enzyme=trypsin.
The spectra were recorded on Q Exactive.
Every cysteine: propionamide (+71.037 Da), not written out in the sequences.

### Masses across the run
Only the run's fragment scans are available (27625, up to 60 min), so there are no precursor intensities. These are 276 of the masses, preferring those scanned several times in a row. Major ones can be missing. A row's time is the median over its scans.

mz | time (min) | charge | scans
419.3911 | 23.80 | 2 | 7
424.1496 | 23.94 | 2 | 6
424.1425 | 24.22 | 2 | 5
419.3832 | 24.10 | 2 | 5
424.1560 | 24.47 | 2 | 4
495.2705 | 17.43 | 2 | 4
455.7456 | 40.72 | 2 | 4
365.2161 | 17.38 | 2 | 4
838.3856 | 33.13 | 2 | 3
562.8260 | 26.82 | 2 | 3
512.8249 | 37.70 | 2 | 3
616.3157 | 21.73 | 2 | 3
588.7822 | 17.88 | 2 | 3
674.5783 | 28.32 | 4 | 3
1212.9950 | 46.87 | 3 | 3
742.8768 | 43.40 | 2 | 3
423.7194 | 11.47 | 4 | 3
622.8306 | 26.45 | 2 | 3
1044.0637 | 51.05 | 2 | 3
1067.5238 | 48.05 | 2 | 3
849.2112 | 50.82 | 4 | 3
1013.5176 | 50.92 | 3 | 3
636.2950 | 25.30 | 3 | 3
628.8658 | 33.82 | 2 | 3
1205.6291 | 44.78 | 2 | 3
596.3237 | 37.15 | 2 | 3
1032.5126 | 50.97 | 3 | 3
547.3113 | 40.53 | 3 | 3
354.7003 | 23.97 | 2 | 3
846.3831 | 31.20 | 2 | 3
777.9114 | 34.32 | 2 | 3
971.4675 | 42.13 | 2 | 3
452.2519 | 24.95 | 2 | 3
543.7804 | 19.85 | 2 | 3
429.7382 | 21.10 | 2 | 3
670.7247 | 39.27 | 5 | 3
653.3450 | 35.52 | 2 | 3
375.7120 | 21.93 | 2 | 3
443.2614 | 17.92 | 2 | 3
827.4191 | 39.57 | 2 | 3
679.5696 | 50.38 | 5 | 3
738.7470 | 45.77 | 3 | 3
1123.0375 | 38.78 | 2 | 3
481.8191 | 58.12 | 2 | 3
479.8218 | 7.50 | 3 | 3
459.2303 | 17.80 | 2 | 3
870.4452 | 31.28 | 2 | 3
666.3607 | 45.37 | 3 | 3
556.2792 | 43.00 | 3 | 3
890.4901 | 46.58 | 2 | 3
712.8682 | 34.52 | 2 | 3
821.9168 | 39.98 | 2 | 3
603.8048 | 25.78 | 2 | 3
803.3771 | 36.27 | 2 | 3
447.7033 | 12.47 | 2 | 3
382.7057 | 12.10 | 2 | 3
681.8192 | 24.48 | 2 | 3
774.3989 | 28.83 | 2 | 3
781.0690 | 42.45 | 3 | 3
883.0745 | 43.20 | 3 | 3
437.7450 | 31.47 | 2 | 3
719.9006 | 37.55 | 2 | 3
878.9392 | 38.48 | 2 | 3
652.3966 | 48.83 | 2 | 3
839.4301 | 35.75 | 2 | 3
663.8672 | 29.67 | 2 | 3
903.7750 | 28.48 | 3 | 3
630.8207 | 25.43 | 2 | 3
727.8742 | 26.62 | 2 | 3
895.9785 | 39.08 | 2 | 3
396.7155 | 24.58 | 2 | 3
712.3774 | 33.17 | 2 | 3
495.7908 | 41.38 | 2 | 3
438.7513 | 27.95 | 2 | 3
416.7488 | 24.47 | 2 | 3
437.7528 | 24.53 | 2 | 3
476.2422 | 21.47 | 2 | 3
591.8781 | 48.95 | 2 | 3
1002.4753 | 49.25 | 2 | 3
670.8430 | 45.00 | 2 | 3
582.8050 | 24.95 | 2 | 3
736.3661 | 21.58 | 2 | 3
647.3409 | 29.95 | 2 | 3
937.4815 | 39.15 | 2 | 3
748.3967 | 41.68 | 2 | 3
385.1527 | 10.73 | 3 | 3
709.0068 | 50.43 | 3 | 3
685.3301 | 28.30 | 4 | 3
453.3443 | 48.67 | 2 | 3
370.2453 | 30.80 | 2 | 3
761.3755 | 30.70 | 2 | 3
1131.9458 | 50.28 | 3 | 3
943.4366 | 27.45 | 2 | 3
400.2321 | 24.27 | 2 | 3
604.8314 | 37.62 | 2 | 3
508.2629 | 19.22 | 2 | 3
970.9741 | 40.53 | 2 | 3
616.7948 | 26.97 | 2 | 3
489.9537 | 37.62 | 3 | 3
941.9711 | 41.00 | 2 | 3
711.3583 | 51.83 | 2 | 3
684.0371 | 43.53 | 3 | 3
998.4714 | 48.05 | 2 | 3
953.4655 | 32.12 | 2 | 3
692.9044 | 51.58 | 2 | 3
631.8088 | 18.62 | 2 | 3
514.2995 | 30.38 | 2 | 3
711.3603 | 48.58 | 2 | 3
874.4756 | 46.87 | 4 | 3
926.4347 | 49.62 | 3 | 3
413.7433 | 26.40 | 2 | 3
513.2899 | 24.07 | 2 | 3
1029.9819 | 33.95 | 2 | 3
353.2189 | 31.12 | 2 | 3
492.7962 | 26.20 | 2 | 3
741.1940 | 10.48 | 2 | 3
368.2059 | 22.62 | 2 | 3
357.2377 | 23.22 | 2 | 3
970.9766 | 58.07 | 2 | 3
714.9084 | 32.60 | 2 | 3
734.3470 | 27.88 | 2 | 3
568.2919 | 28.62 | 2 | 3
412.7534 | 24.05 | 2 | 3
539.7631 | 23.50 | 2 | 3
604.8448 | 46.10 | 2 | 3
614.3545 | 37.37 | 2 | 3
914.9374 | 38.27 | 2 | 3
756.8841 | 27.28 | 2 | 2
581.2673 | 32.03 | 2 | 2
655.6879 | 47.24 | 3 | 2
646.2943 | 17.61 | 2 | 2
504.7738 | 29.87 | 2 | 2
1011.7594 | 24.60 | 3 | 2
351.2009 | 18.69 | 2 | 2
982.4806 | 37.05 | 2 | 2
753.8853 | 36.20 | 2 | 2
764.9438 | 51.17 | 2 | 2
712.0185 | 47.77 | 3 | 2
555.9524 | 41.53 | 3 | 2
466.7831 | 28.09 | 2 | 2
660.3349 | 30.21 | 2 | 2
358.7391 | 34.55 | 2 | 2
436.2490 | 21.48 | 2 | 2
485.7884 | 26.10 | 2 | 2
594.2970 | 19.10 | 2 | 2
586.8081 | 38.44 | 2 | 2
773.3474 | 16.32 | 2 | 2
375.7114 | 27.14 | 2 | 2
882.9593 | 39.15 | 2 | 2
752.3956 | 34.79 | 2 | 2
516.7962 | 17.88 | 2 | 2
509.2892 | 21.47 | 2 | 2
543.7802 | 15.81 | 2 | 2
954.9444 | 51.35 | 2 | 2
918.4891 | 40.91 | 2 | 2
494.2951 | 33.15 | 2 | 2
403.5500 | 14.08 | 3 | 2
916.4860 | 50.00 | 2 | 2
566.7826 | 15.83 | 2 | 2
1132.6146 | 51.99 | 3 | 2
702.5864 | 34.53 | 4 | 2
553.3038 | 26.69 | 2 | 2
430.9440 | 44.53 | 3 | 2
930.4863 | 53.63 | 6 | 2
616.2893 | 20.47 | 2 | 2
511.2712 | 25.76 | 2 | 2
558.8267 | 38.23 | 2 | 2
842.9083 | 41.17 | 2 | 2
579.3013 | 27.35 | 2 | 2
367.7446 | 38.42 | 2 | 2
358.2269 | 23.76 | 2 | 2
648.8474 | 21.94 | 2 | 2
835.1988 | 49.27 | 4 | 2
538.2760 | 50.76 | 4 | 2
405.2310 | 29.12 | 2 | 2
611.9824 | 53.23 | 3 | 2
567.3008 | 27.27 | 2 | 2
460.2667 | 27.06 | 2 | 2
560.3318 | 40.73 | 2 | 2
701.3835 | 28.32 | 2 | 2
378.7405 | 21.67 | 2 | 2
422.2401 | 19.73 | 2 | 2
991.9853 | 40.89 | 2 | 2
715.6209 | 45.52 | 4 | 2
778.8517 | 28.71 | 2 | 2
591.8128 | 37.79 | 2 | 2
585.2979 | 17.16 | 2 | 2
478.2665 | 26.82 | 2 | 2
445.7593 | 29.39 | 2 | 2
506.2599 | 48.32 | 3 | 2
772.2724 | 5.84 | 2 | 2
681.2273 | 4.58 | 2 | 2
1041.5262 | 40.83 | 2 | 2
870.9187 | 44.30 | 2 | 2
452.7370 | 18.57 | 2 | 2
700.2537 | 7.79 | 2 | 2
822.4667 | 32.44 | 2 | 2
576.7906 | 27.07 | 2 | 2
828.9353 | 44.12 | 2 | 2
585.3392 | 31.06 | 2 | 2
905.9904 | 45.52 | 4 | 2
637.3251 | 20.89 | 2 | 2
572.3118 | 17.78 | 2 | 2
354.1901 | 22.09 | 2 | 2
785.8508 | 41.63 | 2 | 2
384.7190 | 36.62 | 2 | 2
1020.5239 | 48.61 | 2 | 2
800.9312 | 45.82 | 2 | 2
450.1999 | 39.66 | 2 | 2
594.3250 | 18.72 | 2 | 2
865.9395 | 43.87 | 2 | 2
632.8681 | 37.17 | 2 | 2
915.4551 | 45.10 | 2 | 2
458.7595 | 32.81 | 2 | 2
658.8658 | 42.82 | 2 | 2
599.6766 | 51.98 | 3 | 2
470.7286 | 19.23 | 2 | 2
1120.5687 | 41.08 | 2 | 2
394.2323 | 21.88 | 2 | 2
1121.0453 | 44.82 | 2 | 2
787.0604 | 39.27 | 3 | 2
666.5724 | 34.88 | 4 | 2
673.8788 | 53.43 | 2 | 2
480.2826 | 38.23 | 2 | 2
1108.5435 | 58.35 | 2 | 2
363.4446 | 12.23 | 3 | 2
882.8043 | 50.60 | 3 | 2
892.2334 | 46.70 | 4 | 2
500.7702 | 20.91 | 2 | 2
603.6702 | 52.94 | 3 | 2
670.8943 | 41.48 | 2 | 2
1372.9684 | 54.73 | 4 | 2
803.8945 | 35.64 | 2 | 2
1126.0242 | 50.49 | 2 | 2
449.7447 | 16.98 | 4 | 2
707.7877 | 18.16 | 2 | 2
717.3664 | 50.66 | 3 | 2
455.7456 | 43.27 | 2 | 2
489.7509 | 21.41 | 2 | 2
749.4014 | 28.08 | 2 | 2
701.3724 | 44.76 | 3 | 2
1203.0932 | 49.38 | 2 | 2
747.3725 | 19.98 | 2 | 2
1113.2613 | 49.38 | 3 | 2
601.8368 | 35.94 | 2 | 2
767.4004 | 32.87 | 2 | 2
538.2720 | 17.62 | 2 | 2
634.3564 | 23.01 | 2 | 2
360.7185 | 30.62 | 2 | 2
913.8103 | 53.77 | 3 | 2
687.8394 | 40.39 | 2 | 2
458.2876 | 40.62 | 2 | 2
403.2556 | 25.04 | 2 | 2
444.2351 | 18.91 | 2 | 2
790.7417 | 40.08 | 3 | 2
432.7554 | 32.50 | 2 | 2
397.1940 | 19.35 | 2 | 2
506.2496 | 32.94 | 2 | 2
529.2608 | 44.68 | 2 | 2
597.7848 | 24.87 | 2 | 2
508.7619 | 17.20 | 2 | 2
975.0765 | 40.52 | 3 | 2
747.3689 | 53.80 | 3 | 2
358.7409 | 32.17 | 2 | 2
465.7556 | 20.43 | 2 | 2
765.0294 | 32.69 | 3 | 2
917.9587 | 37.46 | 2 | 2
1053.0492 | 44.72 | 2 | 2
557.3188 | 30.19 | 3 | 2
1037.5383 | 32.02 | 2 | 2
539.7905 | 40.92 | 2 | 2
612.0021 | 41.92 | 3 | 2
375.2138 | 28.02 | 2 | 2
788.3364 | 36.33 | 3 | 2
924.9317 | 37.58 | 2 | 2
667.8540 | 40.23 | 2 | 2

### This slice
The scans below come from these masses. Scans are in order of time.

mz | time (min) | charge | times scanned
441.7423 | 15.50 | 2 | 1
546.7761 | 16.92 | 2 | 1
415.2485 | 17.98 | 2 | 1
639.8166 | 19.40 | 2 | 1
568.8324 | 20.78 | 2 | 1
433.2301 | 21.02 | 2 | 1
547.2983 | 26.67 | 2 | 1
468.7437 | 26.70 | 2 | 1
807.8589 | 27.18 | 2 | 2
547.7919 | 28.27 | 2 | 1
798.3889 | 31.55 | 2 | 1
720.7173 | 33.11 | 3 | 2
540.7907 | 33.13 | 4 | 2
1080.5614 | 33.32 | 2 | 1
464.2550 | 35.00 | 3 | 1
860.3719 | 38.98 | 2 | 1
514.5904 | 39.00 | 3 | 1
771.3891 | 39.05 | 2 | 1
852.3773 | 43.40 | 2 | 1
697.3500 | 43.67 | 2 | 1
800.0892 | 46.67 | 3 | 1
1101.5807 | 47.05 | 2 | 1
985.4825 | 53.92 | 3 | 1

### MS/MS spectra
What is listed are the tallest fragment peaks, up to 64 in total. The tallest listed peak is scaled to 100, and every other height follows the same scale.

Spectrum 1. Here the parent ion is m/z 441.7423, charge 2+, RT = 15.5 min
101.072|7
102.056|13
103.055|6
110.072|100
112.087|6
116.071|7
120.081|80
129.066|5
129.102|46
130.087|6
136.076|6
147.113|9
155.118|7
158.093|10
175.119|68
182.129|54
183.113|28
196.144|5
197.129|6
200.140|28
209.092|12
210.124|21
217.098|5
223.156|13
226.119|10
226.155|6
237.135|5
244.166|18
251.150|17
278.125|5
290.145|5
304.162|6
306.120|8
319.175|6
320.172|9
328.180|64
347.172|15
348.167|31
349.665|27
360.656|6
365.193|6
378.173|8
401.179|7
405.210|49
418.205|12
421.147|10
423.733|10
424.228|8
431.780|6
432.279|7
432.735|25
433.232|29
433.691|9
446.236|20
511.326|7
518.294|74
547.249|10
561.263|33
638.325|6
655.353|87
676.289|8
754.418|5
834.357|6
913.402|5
Top candidate: QVHLTER
Probability: 99%
Matched peaks: a1 (101.07), imm. E (102.06), imm. H (110.07), imm. R-17 (112.09), y1-17 (158.09), y1 (175.12), a2 (200.14), b2-18 (210.12), int(HL-28) (223.16), int(VH) (237.14), int(HL) (251.15), y2 (304.16), y5-18^2+ (319.18), y5^2+ (328.18), b3-17 (348.17), b3 (365.19), y3 (405.21), prec-18^2+ (432.74), prec-17^2+ (433.23), y4 (518.29), y5-17 (638.33), y5 (655.35), y6 (754.42)
Further peaks fit a co-eluting peptide: FNKPSAEEQDR [z=3] - y2 (290.15), y3 (418.21), y4 (547.25), y5 (676.29), y7 (834.36)

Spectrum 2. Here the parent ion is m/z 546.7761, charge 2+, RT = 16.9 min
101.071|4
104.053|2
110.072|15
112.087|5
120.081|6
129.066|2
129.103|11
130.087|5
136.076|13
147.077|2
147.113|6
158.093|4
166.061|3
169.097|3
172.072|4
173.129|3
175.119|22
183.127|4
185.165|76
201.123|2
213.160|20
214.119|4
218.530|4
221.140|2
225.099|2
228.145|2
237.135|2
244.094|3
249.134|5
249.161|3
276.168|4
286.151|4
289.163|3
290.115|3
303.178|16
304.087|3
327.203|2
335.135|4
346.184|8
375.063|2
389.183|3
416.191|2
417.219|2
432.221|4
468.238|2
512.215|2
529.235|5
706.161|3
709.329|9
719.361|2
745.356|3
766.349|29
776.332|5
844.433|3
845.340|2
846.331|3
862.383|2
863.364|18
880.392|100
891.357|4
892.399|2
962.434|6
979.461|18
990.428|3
Top candidate: IVNGYNEQR
Probability: 99%
Matched peaks: imm. Q (101.07), imm. R-17 (112.09), imm. Y (136.08), y1-17 (158.09), int(NG) (172.07), y1 (175.12), a2 (185.17), b2 (213.16), int(VN) (214.12), int(NE) (244.09), y2-17 (286.15), y2 (303.18), b3 (327.20), int(NGY) (335.14), y3 (432.22), y4-17 (529.24), y5 (709.33), y6 (766.35), y7-18 (862.38), y7-17 (863.36), y7 (880.39), y8-17 (962.43), y8 (979.46)

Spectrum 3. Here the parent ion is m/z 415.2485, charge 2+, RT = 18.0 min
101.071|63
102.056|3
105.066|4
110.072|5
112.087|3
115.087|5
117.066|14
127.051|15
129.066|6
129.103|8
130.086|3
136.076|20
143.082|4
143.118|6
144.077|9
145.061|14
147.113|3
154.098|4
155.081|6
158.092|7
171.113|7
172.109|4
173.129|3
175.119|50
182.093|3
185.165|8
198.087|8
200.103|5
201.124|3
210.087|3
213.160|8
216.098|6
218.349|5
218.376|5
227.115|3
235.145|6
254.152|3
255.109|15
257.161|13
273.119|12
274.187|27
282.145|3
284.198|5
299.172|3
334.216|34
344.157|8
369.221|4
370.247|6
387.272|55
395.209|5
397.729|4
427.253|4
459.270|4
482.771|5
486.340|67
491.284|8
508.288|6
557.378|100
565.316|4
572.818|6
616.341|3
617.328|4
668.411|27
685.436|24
Top candidate: GSQAVIVR
Probability: 99%
Matched peaks: imm. Q (101.07), imm. R-17 (112.09), a2 (117.07), b2-18 (127.05), int(AV-28) (143.12), b2 (145.06), y1-17 (158.09), int(AV) (171.11), int(QA-28) (172.11), y1 (175.12), int(VI-28) (185.17), int(SQ-18) (198.09), int(QA) (200.10), int(VI) (213.16), int(SQ) (216.10), b3-18 (255.11), y2-17 (257.16), b3 (273.12), y2 (274.19), int(AVI) (284.20), int(QAV) (299.17), b4 (344.16), y3-17 (370.25), y3 (387.27), y4 (486.34), y5 (557.38), y6-17 (668.41), y6 (685.44)

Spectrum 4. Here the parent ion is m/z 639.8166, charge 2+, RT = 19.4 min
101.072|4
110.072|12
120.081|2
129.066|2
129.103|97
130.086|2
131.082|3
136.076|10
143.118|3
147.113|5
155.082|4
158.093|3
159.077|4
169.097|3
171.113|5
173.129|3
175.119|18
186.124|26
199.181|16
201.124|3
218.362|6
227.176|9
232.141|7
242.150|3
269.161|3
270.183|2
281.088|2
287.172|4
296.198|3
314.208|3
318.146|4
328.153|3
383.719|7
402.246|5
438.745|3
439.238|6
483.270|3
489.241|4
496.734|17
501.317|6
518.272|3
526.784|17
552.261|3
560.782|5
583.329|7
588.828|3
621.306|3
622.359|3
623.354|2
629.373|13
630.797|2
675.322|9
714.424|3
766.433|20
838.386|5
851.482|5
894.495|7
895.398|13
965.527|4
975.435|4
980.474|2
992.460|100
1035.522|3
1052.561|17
Top candidate: TGKPGYWQEGR
Probability: 99%
Matched peaks: imm. Q (101.07), a2 (131.08), imm. Y (136.08), y1-17 (158.09), b2 (159.08), y1 (175.12), y2 (232.14), b3-18 (269.16), b3 (287.17), int(PGY) (318.15), y4 (489.24), y8^2+ (496.73), y9^2+ (560.78), y5 (675.32), y6 (838.39), y8-17 (975.44), y8 (992.46)
Further peaks fit a co-eluting peptide: LLSAQHQVQVR [z=2] - b2 (227.18), b3 (314.21), y3 (402.25), y4 (501.32), y5 (629.37), y6 (766.43), y7 (894.50), y8 (965.53), y9 (1052.56)

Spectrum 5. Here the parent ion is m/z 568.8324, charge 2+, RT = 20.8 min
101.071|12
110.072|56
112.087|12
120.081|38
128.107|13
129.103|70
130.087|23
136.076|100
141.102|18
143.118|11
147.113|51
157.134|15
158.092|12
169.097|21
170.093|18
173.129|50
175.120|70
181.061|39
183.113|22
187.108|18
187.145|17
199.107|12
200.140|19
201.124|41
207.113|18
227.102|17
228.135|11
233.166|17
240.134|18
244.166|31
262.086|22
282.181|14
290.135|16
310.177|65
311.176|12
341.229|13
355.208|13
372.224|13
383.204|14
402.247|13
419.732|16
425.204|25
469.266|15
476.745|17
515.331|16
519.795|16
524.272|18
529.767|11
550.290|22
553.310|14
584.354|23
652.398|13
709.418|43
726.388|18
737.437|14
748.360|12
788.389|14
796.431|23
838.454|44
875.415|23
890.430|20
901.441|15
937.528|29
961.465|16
Top candidate: IARPDALPGAR
Probability: 90%
Matched peaks: imm. R-17 (112.09), a2 (157.13), y1-17 (158.09), y1 (175.12), b3 (341.23), y4-17 (383.20), b5 (553.31), y6 (584.35), b7 (737.44), y8 (796.43)
Further peaks fit a co-eluting peptide: NM(+15.99)STYVDYK [z=2] - y1 (147.11), b2 (262.09), y2 (310.18), y3 (425.20), y4 (524.27), y6 (788.39), y7 (875.42)

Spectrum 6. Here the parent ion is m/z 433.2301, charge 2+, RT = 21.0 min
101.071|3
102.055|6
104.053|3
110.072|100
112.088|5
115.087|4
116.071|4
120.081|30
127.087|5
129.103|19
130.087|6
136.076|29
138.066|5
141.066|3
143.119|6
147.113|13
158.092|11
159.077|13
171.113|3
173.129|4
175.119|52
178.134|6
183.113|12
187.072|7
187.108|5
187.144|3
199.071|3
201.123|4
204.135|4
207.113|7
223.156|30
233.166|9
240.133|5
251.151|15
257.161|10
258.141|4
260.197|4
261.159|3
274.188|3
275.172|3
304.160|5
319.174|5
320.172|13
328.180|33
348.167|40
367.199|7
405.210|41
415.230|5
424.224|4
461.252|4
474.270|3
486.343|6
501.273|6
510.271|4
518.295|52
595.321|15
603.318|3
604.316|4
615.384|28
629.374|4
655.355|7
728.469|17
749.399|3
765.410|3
Against scan 1, the neutral mass is about 17.02 Da lighter. Shared peaks include that scan's y1, y2, y3, y4, y5 and y5^2+. Moved by the same mass: that scan's b3 to 348.17.
Top candidate: (-17.03)-QVHLTER
Probability: 99%
Matched peaks: imm. Q (101.07), imm. E (102.06), imm. H (110.07), imm. R-17 (112.09), y1-17 (158.09), y1 (175.12), a2 (183.11), int(HL-28) (223.16), int(HL) (251.15), y2 (304.16), y5-18^2+ (319.17), a3 (320.17), y5^2+ (328.18), b3 (348.17), y3 (405.21), prec-18^2+ (424.22), b4 (461.25), y4-17 (501.27), y4 (518.30), y5 (655.36)

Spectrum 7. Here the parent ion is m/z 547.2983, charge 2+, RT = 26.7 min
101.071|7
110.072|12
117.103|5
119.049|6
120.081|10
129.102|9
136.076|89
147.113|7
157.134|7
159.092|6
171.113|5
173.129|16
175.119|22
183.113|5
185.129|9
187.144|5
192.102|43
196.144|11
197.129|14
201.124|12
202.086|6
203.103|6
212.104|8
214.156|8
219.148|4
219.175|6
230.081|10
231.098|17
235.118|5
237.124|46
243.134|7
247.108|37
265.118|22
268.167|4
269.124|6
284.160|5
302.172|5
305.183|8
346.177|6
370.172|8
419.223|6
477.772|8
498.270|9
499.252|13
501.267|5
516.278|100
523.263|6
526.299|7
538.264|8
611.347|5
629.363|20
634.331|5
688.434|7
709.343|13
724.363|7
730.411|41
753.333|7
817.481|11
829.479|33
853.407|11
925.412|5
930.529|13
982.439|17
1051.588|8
Top candidate: YTVTLPNGTK
Probability: 99%
Matched peaks: y1-18 (129.10), imm. Y (136.08), y1 (147.11), int(TV-28) (173.13), int(TV-18) (183.11), int(TV) (201.12), int(PN) (212.10), a2 (237.12), b2-18 (247.11), b2 (265.12), int(PNG) (269.12), int(TVT-18) (284.16), int(TVT) (302.17), y3 (305.18), b3-18 (346.18), int(PNGT) (370.17), y4 (419.22), y5-18 (498.27), y5-17 (499.25), y5 (516.28), y6-18 (611.35), y6 (629.36), y7 (730.41), y8 (829.48), y9 (930.53)

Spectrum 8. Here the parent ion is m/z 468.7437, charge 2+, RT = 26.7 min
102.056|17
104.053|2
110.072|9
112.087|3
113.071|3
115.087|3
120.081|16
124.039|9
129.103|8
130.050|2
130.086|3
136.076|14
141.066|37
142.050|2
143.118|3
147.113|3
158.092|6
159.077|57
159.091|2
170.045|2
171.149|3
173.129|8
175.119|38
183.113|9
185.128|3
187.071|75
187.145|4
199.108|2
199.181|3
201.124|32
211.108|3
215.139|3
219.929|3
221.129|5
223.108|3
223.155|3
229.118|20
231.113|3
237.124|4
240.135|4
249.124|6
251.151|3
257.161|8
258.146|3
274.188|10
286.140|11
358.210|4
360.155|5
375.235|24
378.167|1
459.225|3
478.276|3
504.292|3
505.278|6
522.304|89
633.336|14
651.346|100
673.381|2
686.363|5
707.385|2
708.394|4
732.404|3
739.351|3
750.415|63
Top candidate: GEVEFTVR
Probability: 99%
Matched peaks: imm. E (102.06), imm. R-17 (112.09), imm. F (120.08), y1-17 (158.09), a2 (159.08), int(TV-28) (173.13), y1 (175.12), int(TV-18) (183.11), b2 (187.07), int(TV) (201.12), int(EV-18) (211.11), int(FT-28) (221.13), int(EV) (229.12), int(FT-18) (231.11), int(FT) (249.12), y2-17 (257.16), a3 (258.15), y2 (274.19), b3 (286.14), y3-17 (358.21), int(EFT-18) (360.16), y3 (375.24), int(EFT) (378.17), y4-18 (504.29), y4-17 (505.28), y4 (522.30), y5-18 (633.34), y5 (651.35), y6-18 (732.40), y6 (750.42)

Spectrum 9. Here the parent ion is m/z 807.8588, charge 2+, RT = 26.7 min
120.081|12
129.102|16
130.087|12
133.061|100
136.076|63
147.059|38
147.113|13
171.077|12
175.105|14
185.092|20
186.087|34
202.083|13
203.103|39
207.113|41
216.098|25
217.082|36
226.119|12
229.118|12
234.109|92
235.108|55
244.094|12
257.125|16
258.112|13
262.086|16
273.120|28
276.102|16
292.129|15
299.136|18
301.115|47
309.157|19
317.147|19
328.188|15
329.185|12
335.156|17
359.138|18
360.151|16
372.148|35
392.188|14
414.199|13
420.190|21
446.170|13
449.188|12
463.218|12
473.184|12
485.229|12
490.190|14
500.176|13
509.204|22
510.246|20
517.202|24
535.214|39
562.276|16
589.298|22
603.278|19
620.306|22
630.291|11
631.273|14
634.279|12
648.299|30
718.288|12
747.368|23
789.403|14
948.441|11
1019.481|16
Top candidate: YAGQDIVSNASCTTN
Probability: 99%
Matched peaks: y1 (133.06), imm. Y (136.08), int(TT-18) (185.09), int(GQ) (186.09), int(SN) (202.08), int(TT) (203.10), a2 (207.11), y2-18 (216.10), y2-17 (217.08), int(DI) (229.12), y2 (234.11), b2 (235.11), int(QD) (244.09), int(AGQ) (257.13), int(SC) (262.09), int(SNA) (273.12), int(CT) (276.10), b3 (292.13), int(GQD) (301.12), y3-18 (317.15), int(DIV) (328.19), y3 (335.16), int(SNAS) (360.15), int(GQDI) (414.20), b4 (420.19), y4 (509.20), b5-18 (517.20), b5 (535.21), a6 (620.31), b6-18 (630.29), b6-17 (631.27), b6 (648.30), b7 (747.37), b9 (948.44), b10 (1019.48)

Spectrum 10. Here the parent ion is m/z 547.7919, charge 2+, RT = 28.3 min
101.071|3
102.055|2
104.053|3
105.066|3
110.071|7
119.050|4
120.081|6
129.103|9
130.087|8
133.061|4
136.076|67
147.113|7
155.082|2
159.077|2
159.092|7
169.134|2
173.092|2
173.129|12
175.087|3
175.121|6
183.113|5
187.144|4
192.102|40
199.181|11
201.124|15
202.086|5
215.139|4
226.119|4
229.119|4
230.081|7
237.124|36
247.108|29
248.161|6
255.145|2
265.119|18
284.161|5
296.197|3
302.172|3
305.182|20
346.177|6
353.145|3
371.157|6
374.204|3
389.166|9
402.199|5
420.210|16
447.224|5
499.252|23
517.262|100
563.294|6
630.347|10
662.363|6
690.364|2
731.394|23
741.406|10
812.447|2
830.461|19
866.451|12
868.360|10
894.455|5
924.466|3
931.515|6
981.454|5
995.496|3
Relative to scan 7, the neutral mass is about 0.99 Da heavier. Recurring here: that scan's b2, y1 and y3. Moved by the same mass: scan 7's y4 to 420.21, y5 to 517.26, y6 to 630.35, y7 to 731.39, y8 to 830.46.
Top candidate: YTVTLPN(+0.98)GTK
Probability: 99%
Matched peaks: y1-18 (129.10), y1-17 (130.09), imm. Y (136.08), y1 (147.11), int(GT) (159.08), int(TV-28) (173.13), int(TV-18) (183.11), int(TL-28) (187.14), int(TV) (201.12), int(TL) (215.14), a2 (237.12), b2-18 (247.11), y2 (248.16), b2 (265.12), int(TVT-18) (284.16), int(TVT) (302.17), y3 (305.18), b3-18 (346.18), int(PN(+0.98)GT) (371.16), y4-18 (402.20), y4 (420.21), b4-18 (447.22), y5-18 (499.25), y5 (517.26), y6 (630.35), y7 (731.39), y8-18 (812.45), y8 (830.46), y9 (931.52)

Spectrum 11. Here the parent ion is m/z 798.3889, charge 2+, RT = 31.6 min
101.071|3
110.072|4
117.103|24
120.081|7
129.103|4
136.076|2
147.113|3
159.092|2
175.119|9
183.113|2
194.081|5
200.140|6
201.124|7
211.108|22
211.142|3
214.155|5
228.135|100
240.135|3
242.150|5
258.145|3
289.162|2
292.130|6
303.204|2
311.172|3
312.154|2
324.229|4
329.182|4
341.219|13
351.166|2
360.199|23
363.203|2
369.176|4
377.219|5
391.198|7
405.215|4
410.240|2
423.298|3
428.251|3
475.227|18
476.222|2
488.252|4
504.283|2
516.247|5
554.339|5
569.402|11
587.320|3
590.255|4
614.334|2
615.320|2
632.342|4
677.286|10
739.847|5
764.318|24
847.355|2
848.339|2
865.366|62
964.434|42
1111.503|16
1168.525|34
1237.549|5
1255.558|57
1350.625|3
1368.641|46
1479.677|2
Top candidate: VQLSGFVTSSDDANR
Probability: 99%
Matched peaks: imm. Q (101.07), imm. F (120.08), y1 (175.12), int(LS-18) (183.11), a2 (200.14), int(LS) (201.12), b2-17 (211.11), int(QL-28) (214.16), b2 (228.14), int(LSG-18) (240.14), int(QL) (242.15), int(LSG) (258.15), y2 (289.16), int(SGF) (292.13), int(QLS-18) (311.17), int(QLS) (329.18), b3 (341.22), y3 (360.20), int(SGFV) (391.20), int(LSGF) (405.22), b4-18 (410.24), b4 (428.25), y4 (475.23), y5 (590.26), b6-18 (614.33), b6-17 (615.32), b6 (632.34), y6 (677.29), y14-18^2+ (739.85), y7 (764.32), y8-18 (847.36), y8-17 (848.34), y8 (865.37), y9 (964.43), y10 (1111.50), y11 (1168.53), y12-18 (1237.55), y12 (1255.56), y13-18 (1350.63), y13 (1368.64), y14-17 (1479.68)

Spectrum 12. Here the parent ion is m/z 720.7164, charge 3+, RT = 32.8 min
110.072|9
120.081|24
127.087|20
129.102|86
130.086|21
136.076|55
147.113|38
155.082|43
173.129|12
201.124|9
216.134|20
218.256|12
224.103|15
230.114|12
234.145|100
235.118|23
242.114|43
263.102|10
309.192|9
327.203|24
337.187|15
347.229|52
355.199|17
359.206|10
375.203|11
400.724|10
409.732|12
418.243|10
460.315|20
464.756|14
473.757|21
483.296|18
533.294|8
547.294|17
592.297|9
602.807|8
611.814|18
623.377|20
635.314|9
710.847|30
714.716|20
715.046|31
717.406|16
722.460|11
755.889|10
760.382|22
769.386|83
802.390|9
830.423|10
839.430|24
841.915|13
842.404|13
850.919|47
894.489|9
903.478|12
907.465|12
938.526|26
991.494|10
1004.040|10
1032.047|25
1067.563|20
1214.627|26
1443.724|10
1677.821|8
Top candidate: PGSIKPHTQFESEVYILSK
Probability: 99%
Matched peaks: imm. H (110.07), imm. F (120.08), a2 (127.09), y1-18 (129.10), y1-17 (130.09), imm. Y (136.08), y1 (147.11), b2 (155.08), int(SI-28) (173.13), int(SI) (201.12), y2-18 (216.13), b3-18 (224.10), int(TQ) (230.11), y2 (234.15), int(PH) (235.12), b3 (242.11), a4 (327.20), b4-18 (337.19), y3 (347.23), b4 (355.20), b7^2+ (359.21), b8-18^2+ (400.72), b8^2+ (409.73), y4 (460.32), b9-18^2+ (464.76), b9^2+ (473.76), b5 (483.30), b10^2+ (547.29), b11-18^2+ (602.81), b11^2+ (611.81), y5 (623.38), b13-18^2+ (710.85), prec-18^3+ (714.72), prec-17^3+ (715.05), b7 (717.41), b14-18^2+ (760.38), b14^2+ (769.39), y14-18^2+ (830.42), y14^2+ (839.43), b15-18^2+ (841.92), b15-17^2+ (842.40), b15^2+ (850.92), y15^2+ (903.48), b16^2+ (907.47), y8 (938.53), y18^2+ (1032.05), y9 (1067.56), y10 (1214.63)

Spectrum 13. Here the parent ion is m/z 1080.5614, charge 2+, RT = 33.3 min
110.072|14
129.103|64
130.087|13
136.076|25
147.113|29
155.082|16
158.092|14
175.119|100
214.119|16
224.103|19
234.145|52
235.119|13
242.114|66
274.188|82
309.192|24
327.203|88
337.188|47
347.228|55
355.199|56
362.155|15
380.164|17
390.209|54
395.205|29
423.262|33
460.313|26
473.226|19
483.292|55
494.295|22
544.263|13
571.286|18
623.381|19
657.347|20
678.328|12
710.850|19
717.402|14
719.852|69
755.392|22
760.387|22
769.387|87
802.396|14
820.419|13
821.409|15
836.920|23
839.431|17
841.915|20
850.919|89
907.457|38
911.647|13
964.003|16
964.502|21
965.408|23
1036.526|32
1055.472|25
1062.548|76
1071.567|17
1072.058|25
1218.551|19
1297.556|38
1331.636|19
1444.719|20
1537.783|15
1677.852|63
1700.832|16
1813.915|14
The same neutral mass as scan 12, at another charge and at about the same time. Recurring here: that scan's b15^2+, b16^2+, y1, y2, y3, y4, y5 and y14^2+.
Top candidate: PGSIKPHTQFESEVYILSK
Probability: 90%
Matched peaks: imm. H (110.07), y1-18 (129.10), y1-17 (130.09), imm. Y (136.08), y1 (147.11), b2 (155.08), a3 (214.12), b3-18 (224.10), y2 (234.15), int(PH) (235.12), b3 (242.11), a4 (327.20), b4-18 (337.19), y3 (347.23), b4 (355.20), y4 (460.31), b5 (483.29), y5 (623.38), b13-18^2+ (710.85), b7 (717.40), b13^2+ (719.85), b14-18^2+ (760.39), b14^2+ (769.39), y14^2+ (839.43), b15-18^2+ (841.92), b15^2+ (850.92), b16^2+ (907.46), b17^2+ (964.00), b17^2+ isotope (964.50), prec-18^2+ (1071.57), prec-17^2+ (1072.06), y14 (1677.85), b15 (1700.83), b16 (1813.92)

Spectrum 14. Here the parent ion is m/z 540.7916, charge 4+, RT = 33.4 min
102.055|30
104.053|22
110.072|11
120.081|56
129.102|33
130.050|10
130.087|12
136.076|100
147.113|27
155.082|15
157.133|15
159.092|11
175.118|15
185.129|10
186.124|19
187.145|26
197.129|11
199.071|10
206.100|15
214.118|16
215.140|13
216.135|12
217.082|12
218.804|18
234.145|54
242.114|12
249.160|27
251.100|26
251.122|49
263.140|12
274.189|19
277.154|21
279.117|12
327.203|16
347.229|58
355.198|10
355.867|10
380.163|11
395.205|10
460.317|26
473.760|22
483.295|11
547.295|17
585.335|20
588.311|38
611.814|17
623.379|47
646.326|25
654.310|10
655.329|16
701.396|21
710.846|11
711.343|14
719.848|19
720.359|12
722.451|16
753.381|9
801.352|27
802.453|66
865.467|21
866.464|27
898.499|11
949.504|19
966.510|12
The same neutral mass as scan 12, at another charge. Recurring here: scan 12's b9^2+, b10^2+, b11^2+, y1, y2, y3, y4 and y5.
Top candidate: PGSIKPHTQFESEVYILSK
Probability: 99%
Matched peaks: imm. E (102.06), imm. H (110.07), imm. F (120.08), y1-18 (129.10), y1-17 (130.09), imm. Y (136.08), y1 (147.11), b2 (155.08), int(ES-18) (199.07), a3 (214.12), y2-18 (216.14), int(ES) (217.08), y2 (234.15), b3 (242.11), int(YI-28) (249.16), int(VY) (263.14), int(YI) (277.15), a4 (327.20), y3 (347.23), b4 (355.20), y4 (460.32), b9^2+ (473.76), b5 (483.30), b10^2+ (547.30), b11^2+ (611.81), y5 (623.38), b12-18^2+ (646.33), b12^2+ (655.33), b13-18^2+ (710.85), b13-17^2+ (711.34), b13^2+ (719.85), y6 (722.45)

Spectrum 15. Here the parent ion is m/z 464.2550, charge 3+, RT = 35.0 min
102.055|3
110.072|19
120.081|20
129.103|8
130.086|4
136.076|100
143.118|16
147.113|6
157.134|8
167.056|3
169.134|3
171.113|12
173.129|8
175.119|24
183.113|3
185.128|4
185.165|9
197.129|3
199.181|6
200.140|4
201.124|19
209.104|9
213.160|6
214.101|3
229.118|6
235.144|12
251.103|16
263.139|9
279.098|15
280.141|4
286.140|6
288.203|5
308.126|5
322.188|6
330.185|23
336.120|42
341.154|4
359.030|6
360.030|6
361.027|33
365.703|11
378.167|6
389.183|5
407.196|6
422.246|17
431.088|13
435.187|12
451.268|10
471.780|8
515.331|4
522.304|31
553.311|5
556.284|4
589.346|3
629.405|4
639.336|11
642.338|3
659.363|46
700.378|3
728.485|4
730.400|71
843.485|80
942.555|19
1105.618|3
Top candidate: IGDYVLAHAYLR
Probability: 99%
Matched peaks: imm. H (110.07), imm. Y (136.08), a2 (143.12), int(LA-28) (157.13), b2 (171.11), y1 (175.12), int(LA) (185.13), int(VL-28) (185.17), int(AH) (209.10), int(VL) (213.16), int(YV-28) (235.14), int(DY-28) (251.10), int(YV) (263.14), int(DY) (279.10), int(AHA) (280.14), b3 (286.14), y2 (288.20), int(LAH) (322.19), y5^2+ (330.19), int(GDY) (336.12), y6^2+ (365.70), int(DYV) (378.17), y7^2+ (422.25), int(GDYV) (435.19), y3 (451.27), y8^2+ (471.78), y4 (522.30), y9^2+ (553.31), y11^2+ (639.34), y5-17 (642.34), y5 (659.36), y6 (730.40), y7 (843.49), y8 (942.56), y9 (1105.62)

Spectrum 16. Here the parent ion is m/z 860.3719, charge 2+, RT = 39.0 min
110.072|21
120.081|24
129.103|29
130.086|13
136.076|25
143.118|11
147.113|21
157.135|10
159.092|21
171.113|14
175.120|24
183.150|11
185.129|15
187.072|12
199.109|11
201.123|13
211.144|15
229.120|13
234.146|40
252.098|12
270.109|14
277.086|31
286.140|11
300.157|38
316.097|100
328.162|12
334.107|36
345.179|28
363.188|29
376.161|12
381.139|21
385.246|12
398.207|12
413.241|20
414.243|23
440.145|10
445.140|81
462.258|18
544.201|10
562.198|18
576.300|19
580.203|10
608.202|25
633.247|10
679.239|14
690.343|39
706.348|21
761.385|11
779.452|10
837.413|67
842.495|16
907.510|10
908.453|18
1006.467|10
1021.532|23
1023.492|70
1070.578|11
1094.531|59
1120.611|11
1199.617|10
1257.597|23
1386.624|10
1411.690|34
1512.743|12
Top candidate: EGM(+15.99)EYAWFNNVESK
Probability: 99%
Matched peaks: imm. F (120.08), y1-18 (129.10), y1-17 (130.09), imm. Y (136.08), y1 (147.11), imm. W (159.09), b2 (187.07), int(VE-28) (201.12), int(VE) (229.12), y2 (234.15), b3-64 (270.11), int(M(+15.99)E) (277.09), b3-18 (316.10), int(NNV) (328.16), b3 (334.11), y3-18 (345.18), y3 (363.19), int(FNN) (376.16), b4-18 (445.14), y4 (462.26), y5 (576.30), b5-18 (608.20), b6-18 (679.24), y6 (690.34), y7 (837.41), y8-17 (1006.47), y8 (1023.49), y9 (1094.53), y10 (1257.60), y11 (1386.62)

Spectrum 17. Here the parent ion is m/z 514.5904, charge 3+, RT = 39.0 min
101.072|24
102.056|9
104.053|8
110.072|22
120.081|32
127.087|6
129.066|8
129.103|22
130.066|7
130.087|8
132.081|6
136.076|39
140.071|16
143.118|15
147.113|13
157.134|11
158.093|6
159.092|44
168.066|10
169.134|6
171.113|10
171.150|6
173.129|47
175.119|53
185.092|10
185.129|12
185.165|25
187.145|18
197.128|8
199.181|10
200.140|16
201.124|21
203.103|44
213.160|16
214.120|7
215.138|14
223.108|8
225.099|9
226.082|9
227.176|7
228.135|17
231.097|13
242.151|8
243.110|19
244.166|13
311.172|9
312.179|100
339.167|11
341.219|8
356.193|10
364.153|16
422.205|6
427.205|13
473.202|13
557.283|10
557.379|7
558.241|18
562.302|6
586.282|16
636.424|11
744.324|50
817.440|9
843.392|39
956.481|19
Top candidate: TEQNIIVWMDHR
Probability: 99%
Matched peaks: imm. Q (101.07), imm. E (102.06), imm. M (104.05), imm. H (110.07), y1-17 (158.09), imm. W (159.09), y1 (175.12), int(IV-28) (185.17), int(II-28) (199.18), int(NI-28) (200.14), a2 (203.10), int(IV) (213.16), int(II) (227.18), int(NI) (228.14), b2 (231.10), int(QN) (243.11), y2 (312.18), int(NII) (341.22), int(QNI) (356.19), y5-17^2+ (364.15), y6^2+ (422.21), y3 (427.21), b4 (473.20), y4 (558.24), b5 (586.28), y5 (744.32), y6 (843.39), y7 (956.48)

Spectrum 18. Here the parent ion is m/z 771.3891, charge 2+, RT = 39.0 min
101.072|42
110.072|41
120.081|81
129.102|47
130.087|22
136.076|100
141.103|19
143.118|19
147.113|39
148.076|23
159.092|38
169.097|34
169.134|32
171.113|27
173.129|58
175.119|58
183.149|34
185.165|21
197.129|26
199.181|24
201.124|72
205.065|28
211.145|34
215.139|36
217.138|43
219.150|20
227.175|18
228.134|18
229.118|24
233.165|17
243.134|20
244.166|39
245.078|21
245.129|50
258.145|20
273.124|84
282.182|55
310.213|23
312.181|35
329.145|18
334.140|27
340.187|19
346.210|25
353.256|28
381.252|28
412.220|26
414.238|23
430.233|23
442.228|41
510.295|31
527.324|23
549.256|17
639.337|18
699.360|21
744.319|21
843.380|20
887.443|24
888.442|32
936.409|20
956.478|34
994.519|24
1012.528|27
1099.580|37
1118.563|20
The same neutral mass as scan 17, in a different charge state and at about the same time. The peaks in common include that scan's y1, y2, y5, y6 and y7.
Top candidate: TEQNIIVWMDHR
Probability: 60%
Also possible: none of these 40%
Matched peaks: imm. Q (101.07), imm. H (110.07), imm. W (159.09), y1 (175.12), y2 (312.18), b6 (699.36), y5 (744.32), y6 (843.38), y7 (956.48)

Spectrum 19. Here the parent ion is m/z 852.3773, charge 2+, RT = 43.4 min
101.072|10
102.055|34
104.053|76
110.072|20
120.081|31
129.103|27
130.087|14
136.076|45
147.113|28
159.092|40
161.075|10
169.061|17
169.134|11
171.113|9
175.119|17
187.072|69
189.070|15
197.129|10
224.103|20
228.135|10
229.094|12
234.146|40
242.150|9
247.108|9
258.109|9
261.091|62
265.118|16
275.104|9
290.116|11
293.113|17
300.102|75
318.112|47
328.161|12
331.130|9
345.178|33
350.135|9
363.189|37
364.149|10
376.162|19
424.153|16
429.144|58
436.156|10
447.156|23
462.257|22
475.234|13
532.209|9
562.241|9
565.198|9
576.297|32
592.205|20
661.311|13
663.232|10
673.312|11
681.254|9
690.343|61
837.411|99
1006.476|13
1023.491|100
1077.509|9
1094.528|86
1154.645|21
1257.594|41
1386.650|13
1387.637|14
Against scan 16, this peptide measures about 15.99 Da lighter. The peaks in common include that scan's y3, y4, y5, y6, y7, y8, y9 and y10. Moved by the same mass: scan 16's b3 to 318.11.
Top candidate: EGMEYAWFNNVESK
Probability: 99%
Matched peaks: a1 (102.06), imm. M (104.05), imm. F (120.08), y1-18 (129.10), y1-17 (130.09), imm. Y (136.08), y1 (147.11), imm. W (159.09), int(GM-28) (161.08), b2-18 (169.06), b2 (187.07), int(GM) (189.07), int(NN) (229.09), y2 (234.15), int(ME) (261.09), int(EY-28) (265.12), int(EY-18) (275.10), a3 (290.12), int(EY) (293.11), b3-18 (300.10), b3 (318.11), int(NNV) (328.16), y3-18 (345.18), y3 (363.19), int(EYA) (364.15), int(FNN) (376.16), int(MEY) (424.15), b4-18 (429.14), b4 (447.16), y4 (462.26), int(FNNV) (475.23), int(WFNN) (562.24), y5 (576.30), b5-18 (592.21), y6-17 (673.31), b6 (681.25), y6 (690.34), y7 (837.41), y8 (1023.49), y9-17 (1077.51), y9 (1094.53), y10 (1257.59)

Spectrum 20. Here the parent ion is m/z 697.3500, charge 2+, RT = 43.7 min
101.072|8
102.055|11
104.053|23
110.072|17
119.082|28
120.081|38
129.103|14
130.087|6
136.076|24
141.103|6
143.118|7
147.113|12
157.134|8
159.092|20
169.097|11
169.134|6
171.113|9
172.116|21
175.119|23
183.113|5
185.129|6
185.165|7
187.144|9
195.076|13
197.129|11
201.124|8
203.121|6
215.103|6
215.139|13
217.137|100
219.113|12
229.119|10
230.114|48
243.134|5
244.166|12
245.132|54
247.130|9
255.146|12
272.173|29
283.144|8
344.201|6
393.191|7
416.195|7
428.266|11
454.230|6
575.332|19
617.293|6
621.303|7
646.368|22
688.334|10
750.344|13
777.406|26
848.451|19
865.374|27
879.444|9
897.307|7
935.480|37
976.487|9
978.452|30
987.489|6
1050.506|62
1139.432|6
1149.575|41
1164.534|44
Top candidate: MLVDSAMAFGVPR
Probability: 90%
Matched peaks: imm. M (104.05), imm. F (120.08), int(VP-28) (169.13), y1 (175.12), int(VP) (197.13), int(VD) (215.10), a2 (217.14), int(AF) (219.11), b2 (245.13), y2-17 (255.15), y2 (272.17), b3 (344.20), y4 (428.27), y5 (575.33), b6 (617.29), y6 (646.37), y7 (777.41), y8 (848.45), y9 (935.48), y10 (1050.51), y11 (1149.58)
Further peaks fit a co-eluting peptide: TQWLDEVESMR [z=2] - b2 (230.11), y3 (393.19), b3 (416.20), y5 (621.30), y6 (750.34), y7 (865.37), y8 (978.45), y9 (1164.53)

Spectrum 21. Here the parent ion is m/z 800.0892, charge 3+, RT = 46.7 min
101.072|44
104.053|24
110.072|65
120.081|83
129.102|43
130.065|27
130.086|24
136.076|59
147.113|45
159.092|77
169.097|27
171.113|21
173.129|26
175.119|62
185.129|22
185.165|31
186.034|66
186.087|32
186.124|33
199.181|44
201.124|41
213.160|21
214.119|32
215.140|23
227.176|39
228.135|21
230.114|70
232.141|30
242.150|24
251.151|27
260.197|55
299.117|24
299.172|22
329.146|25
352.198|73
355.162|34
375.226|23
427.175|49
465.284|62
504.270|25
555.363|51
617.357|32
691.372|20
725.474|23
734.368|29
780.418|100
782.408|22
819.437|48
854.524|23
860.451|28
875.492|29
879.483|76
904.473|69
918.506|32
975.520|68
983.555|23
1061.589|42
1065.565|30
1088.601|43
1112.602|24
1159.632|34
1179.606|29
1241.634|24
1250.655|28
Top candidate: LTHLPEQVTQANWVYLEDLK selected as M+1
Probability: 90%
Matched peaks: imm. Q (101.07), imm. H (110.07), y1-18 (129.10), y1-17 (130.09), imm. Y (136.08), y1 (147.11), imm. W (159.09), b2 (215.14), y2 (260.20), b3 (352.20), int(PEQ) (355.16), y3 (375.23), b4 (465.28), y4 (504.27), y5 (617.36), b6 (691.37), y6 (780.42), b7 (819.44), y7 (879.48), b8 (918.51), y8 (1065.57), y9 (1179.61), y10 (1250.66)
Further peaks fit a co-eluting peptide: LLMEEEEGLPLIGR [z=2] - y1 (175.12), b2 (227.18), y2 (232.14), y5 (555.36), y7 (725.47), y9 (983.56), y10 (1112.60), y11 (1241.63)

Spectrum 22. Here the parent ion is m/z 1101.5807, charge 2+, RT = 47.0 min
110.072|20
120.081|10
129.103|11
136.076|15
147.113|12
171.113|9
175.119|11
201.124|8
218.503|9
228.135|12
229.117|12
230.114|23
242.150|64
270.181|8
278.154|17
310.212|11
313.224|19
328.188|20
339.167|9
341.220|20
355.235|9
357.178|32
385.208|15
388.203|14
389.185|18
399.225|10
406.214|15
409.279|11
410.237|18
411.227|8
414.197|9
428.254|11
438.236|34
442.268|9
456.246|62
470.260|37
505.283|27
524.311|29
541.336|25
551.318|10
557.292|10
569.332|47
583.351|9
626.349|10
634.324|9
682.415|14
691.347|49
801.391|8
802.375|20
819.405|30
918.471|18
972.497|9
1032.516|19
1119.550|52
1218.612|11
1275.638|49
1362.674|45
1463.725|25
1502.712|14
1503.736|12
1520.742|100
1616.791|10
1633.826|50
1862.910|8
Top candidate: AGLVDILGTSGVSNVQGEVQMK
Probability: 99%
Matched peaks: y1-18 (129.10), y1 (147.11), int(GL) (171.11), int(DI-28) (201.12), int(VQ) (228.14), int(DI) (229.12), b3 (242.15), int(GLV) (270.18), y2 (278.15), a4 (313.22), int(LVD) (328.19), int(EVQ-18) (339.17), b4 (341.22), int(EVQ) (357.18), int(GLVD) (385.21), y3-18 (388.20), y3-17 (389.19), int(DILG) (399.23), y3 (406.21), int(VQGE) (414.20), a5 (428.25), b5-18 (438.24), b5 (456.25), y4 (505.28), a6 (541.34), b6-18 (551.32), b6 (569.33), y5 (634.32), b7 (682.42), y6 (691.35), y7-18 (801.39), y7-17 (802.38), y7 (819.41), y8 (918.47), y19-17^2+ (972.50), y9 (1032.52), y10 (1119.55), y11 (1218.61), y12 (1275.64), y13 (1362.67), y14 (1463.73), y15 (1520.74), y16-17 (1616.79), y16 (1633.83)

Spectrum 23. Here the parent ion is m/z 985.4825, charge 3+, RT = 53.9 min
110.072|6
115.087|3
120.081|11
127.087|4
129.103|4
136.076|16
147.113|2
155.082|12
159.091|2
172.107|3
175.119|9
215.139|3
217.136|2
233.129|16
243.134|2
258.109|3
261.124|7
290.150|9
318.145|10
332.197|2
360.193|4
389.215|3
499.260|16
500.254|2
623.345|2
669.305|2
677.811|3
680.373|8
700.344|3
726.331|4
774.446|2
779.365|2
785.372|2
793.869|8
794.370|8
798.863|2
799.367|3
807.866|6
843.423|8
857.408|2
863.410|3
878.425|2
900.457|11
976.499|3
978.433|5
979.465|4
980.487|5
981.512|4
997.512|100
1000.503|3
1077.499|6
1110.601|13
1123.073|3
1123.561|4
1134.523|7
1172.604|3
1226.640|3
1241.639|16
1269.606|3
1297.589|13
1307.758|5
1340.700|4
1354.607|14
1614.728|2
Top candidate: FGSTLGHYDVGYGPYVMLPGYGSFTLR
Probability: 99%
Matched peaks: imm. H (110.07), imm. F (120.08), int(GP-28) (127.09), imm. Y (136.08), int(GP) (155.08), y1 (175.12), int(TL) (215.14), int(PY-28) (233.13), int(PY) (261.12), int(YGP) (318.15), int(PYV) (360.19), y9^2+ (499.26), y5 (623.35), b13^2+ (677.81), y6 (680.37), b7 (700.34), b14^2+ (726.33), b15-18^2+ (798.86), b15-18^2+ isotope (799.37), b15^2+ (807.87), b16^2+ (857.41), b8 (863.41), y8 (900.46), b9 (978.43), b18^2+ (979.47), y9-17 (980.49), y9 (997.51), b10 (1077.50), y10 (1110.60), b11 (1134.52), y11 (1241.64), b12 (1297.59), y12 (1340.70), b13 (1354.61), b15 (1614.73)

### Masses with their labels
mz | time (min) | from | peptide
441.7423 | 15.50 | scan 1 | QVHLTER
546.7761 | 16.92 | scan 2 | IVNGYNEQR
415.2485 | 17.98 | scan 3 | GSQAVIVR
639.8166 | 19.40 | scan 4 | TGKPGYWQEGR
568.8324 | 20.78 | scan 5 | IARPDALPGAR
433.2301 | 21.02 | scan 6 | (-17.03)-QVHLTER
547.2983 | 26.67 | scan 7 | YTVTLPNGTK
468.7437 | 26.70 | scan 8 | GEVEFTVR
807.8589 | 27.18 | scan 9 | YAGQDIVSNASCTTN
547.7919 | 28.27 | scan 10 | YTVTLPN(+0.98)GTK
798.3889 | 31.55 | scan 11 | VQLSGFVTSSDDANR
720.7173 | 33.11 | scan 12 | PGSIKPHTQFESEVYILSK
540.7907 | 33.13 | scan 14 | PGSIKPHTQFESEVYILSK
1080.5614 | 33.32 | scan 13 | PGSIKPHTQFESEVYILSK
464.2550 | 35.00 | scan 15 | IGDYVLAHAYLR
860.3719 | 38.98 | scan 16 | EGM(+15.99)EYAWFNNVESK
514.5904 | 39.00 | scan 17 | TEQNIIVWMDHR
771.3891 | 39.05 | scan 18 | TEQNIIVWMDHR (uncertain)
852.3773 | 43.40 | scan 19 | EGMEYAWFNNVESK
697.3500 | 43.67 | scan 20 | MLVDSAMAFGVPR
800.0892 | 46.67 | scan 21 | LTHLPEQVTQANWVYLEDLK selected as M+1
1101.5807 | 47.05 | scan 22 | AGLVDILGTSGVSNVQGEVQMK
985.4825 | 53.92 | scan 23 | FGSTLGHYDVGYGPYVMLPGYGSFTLR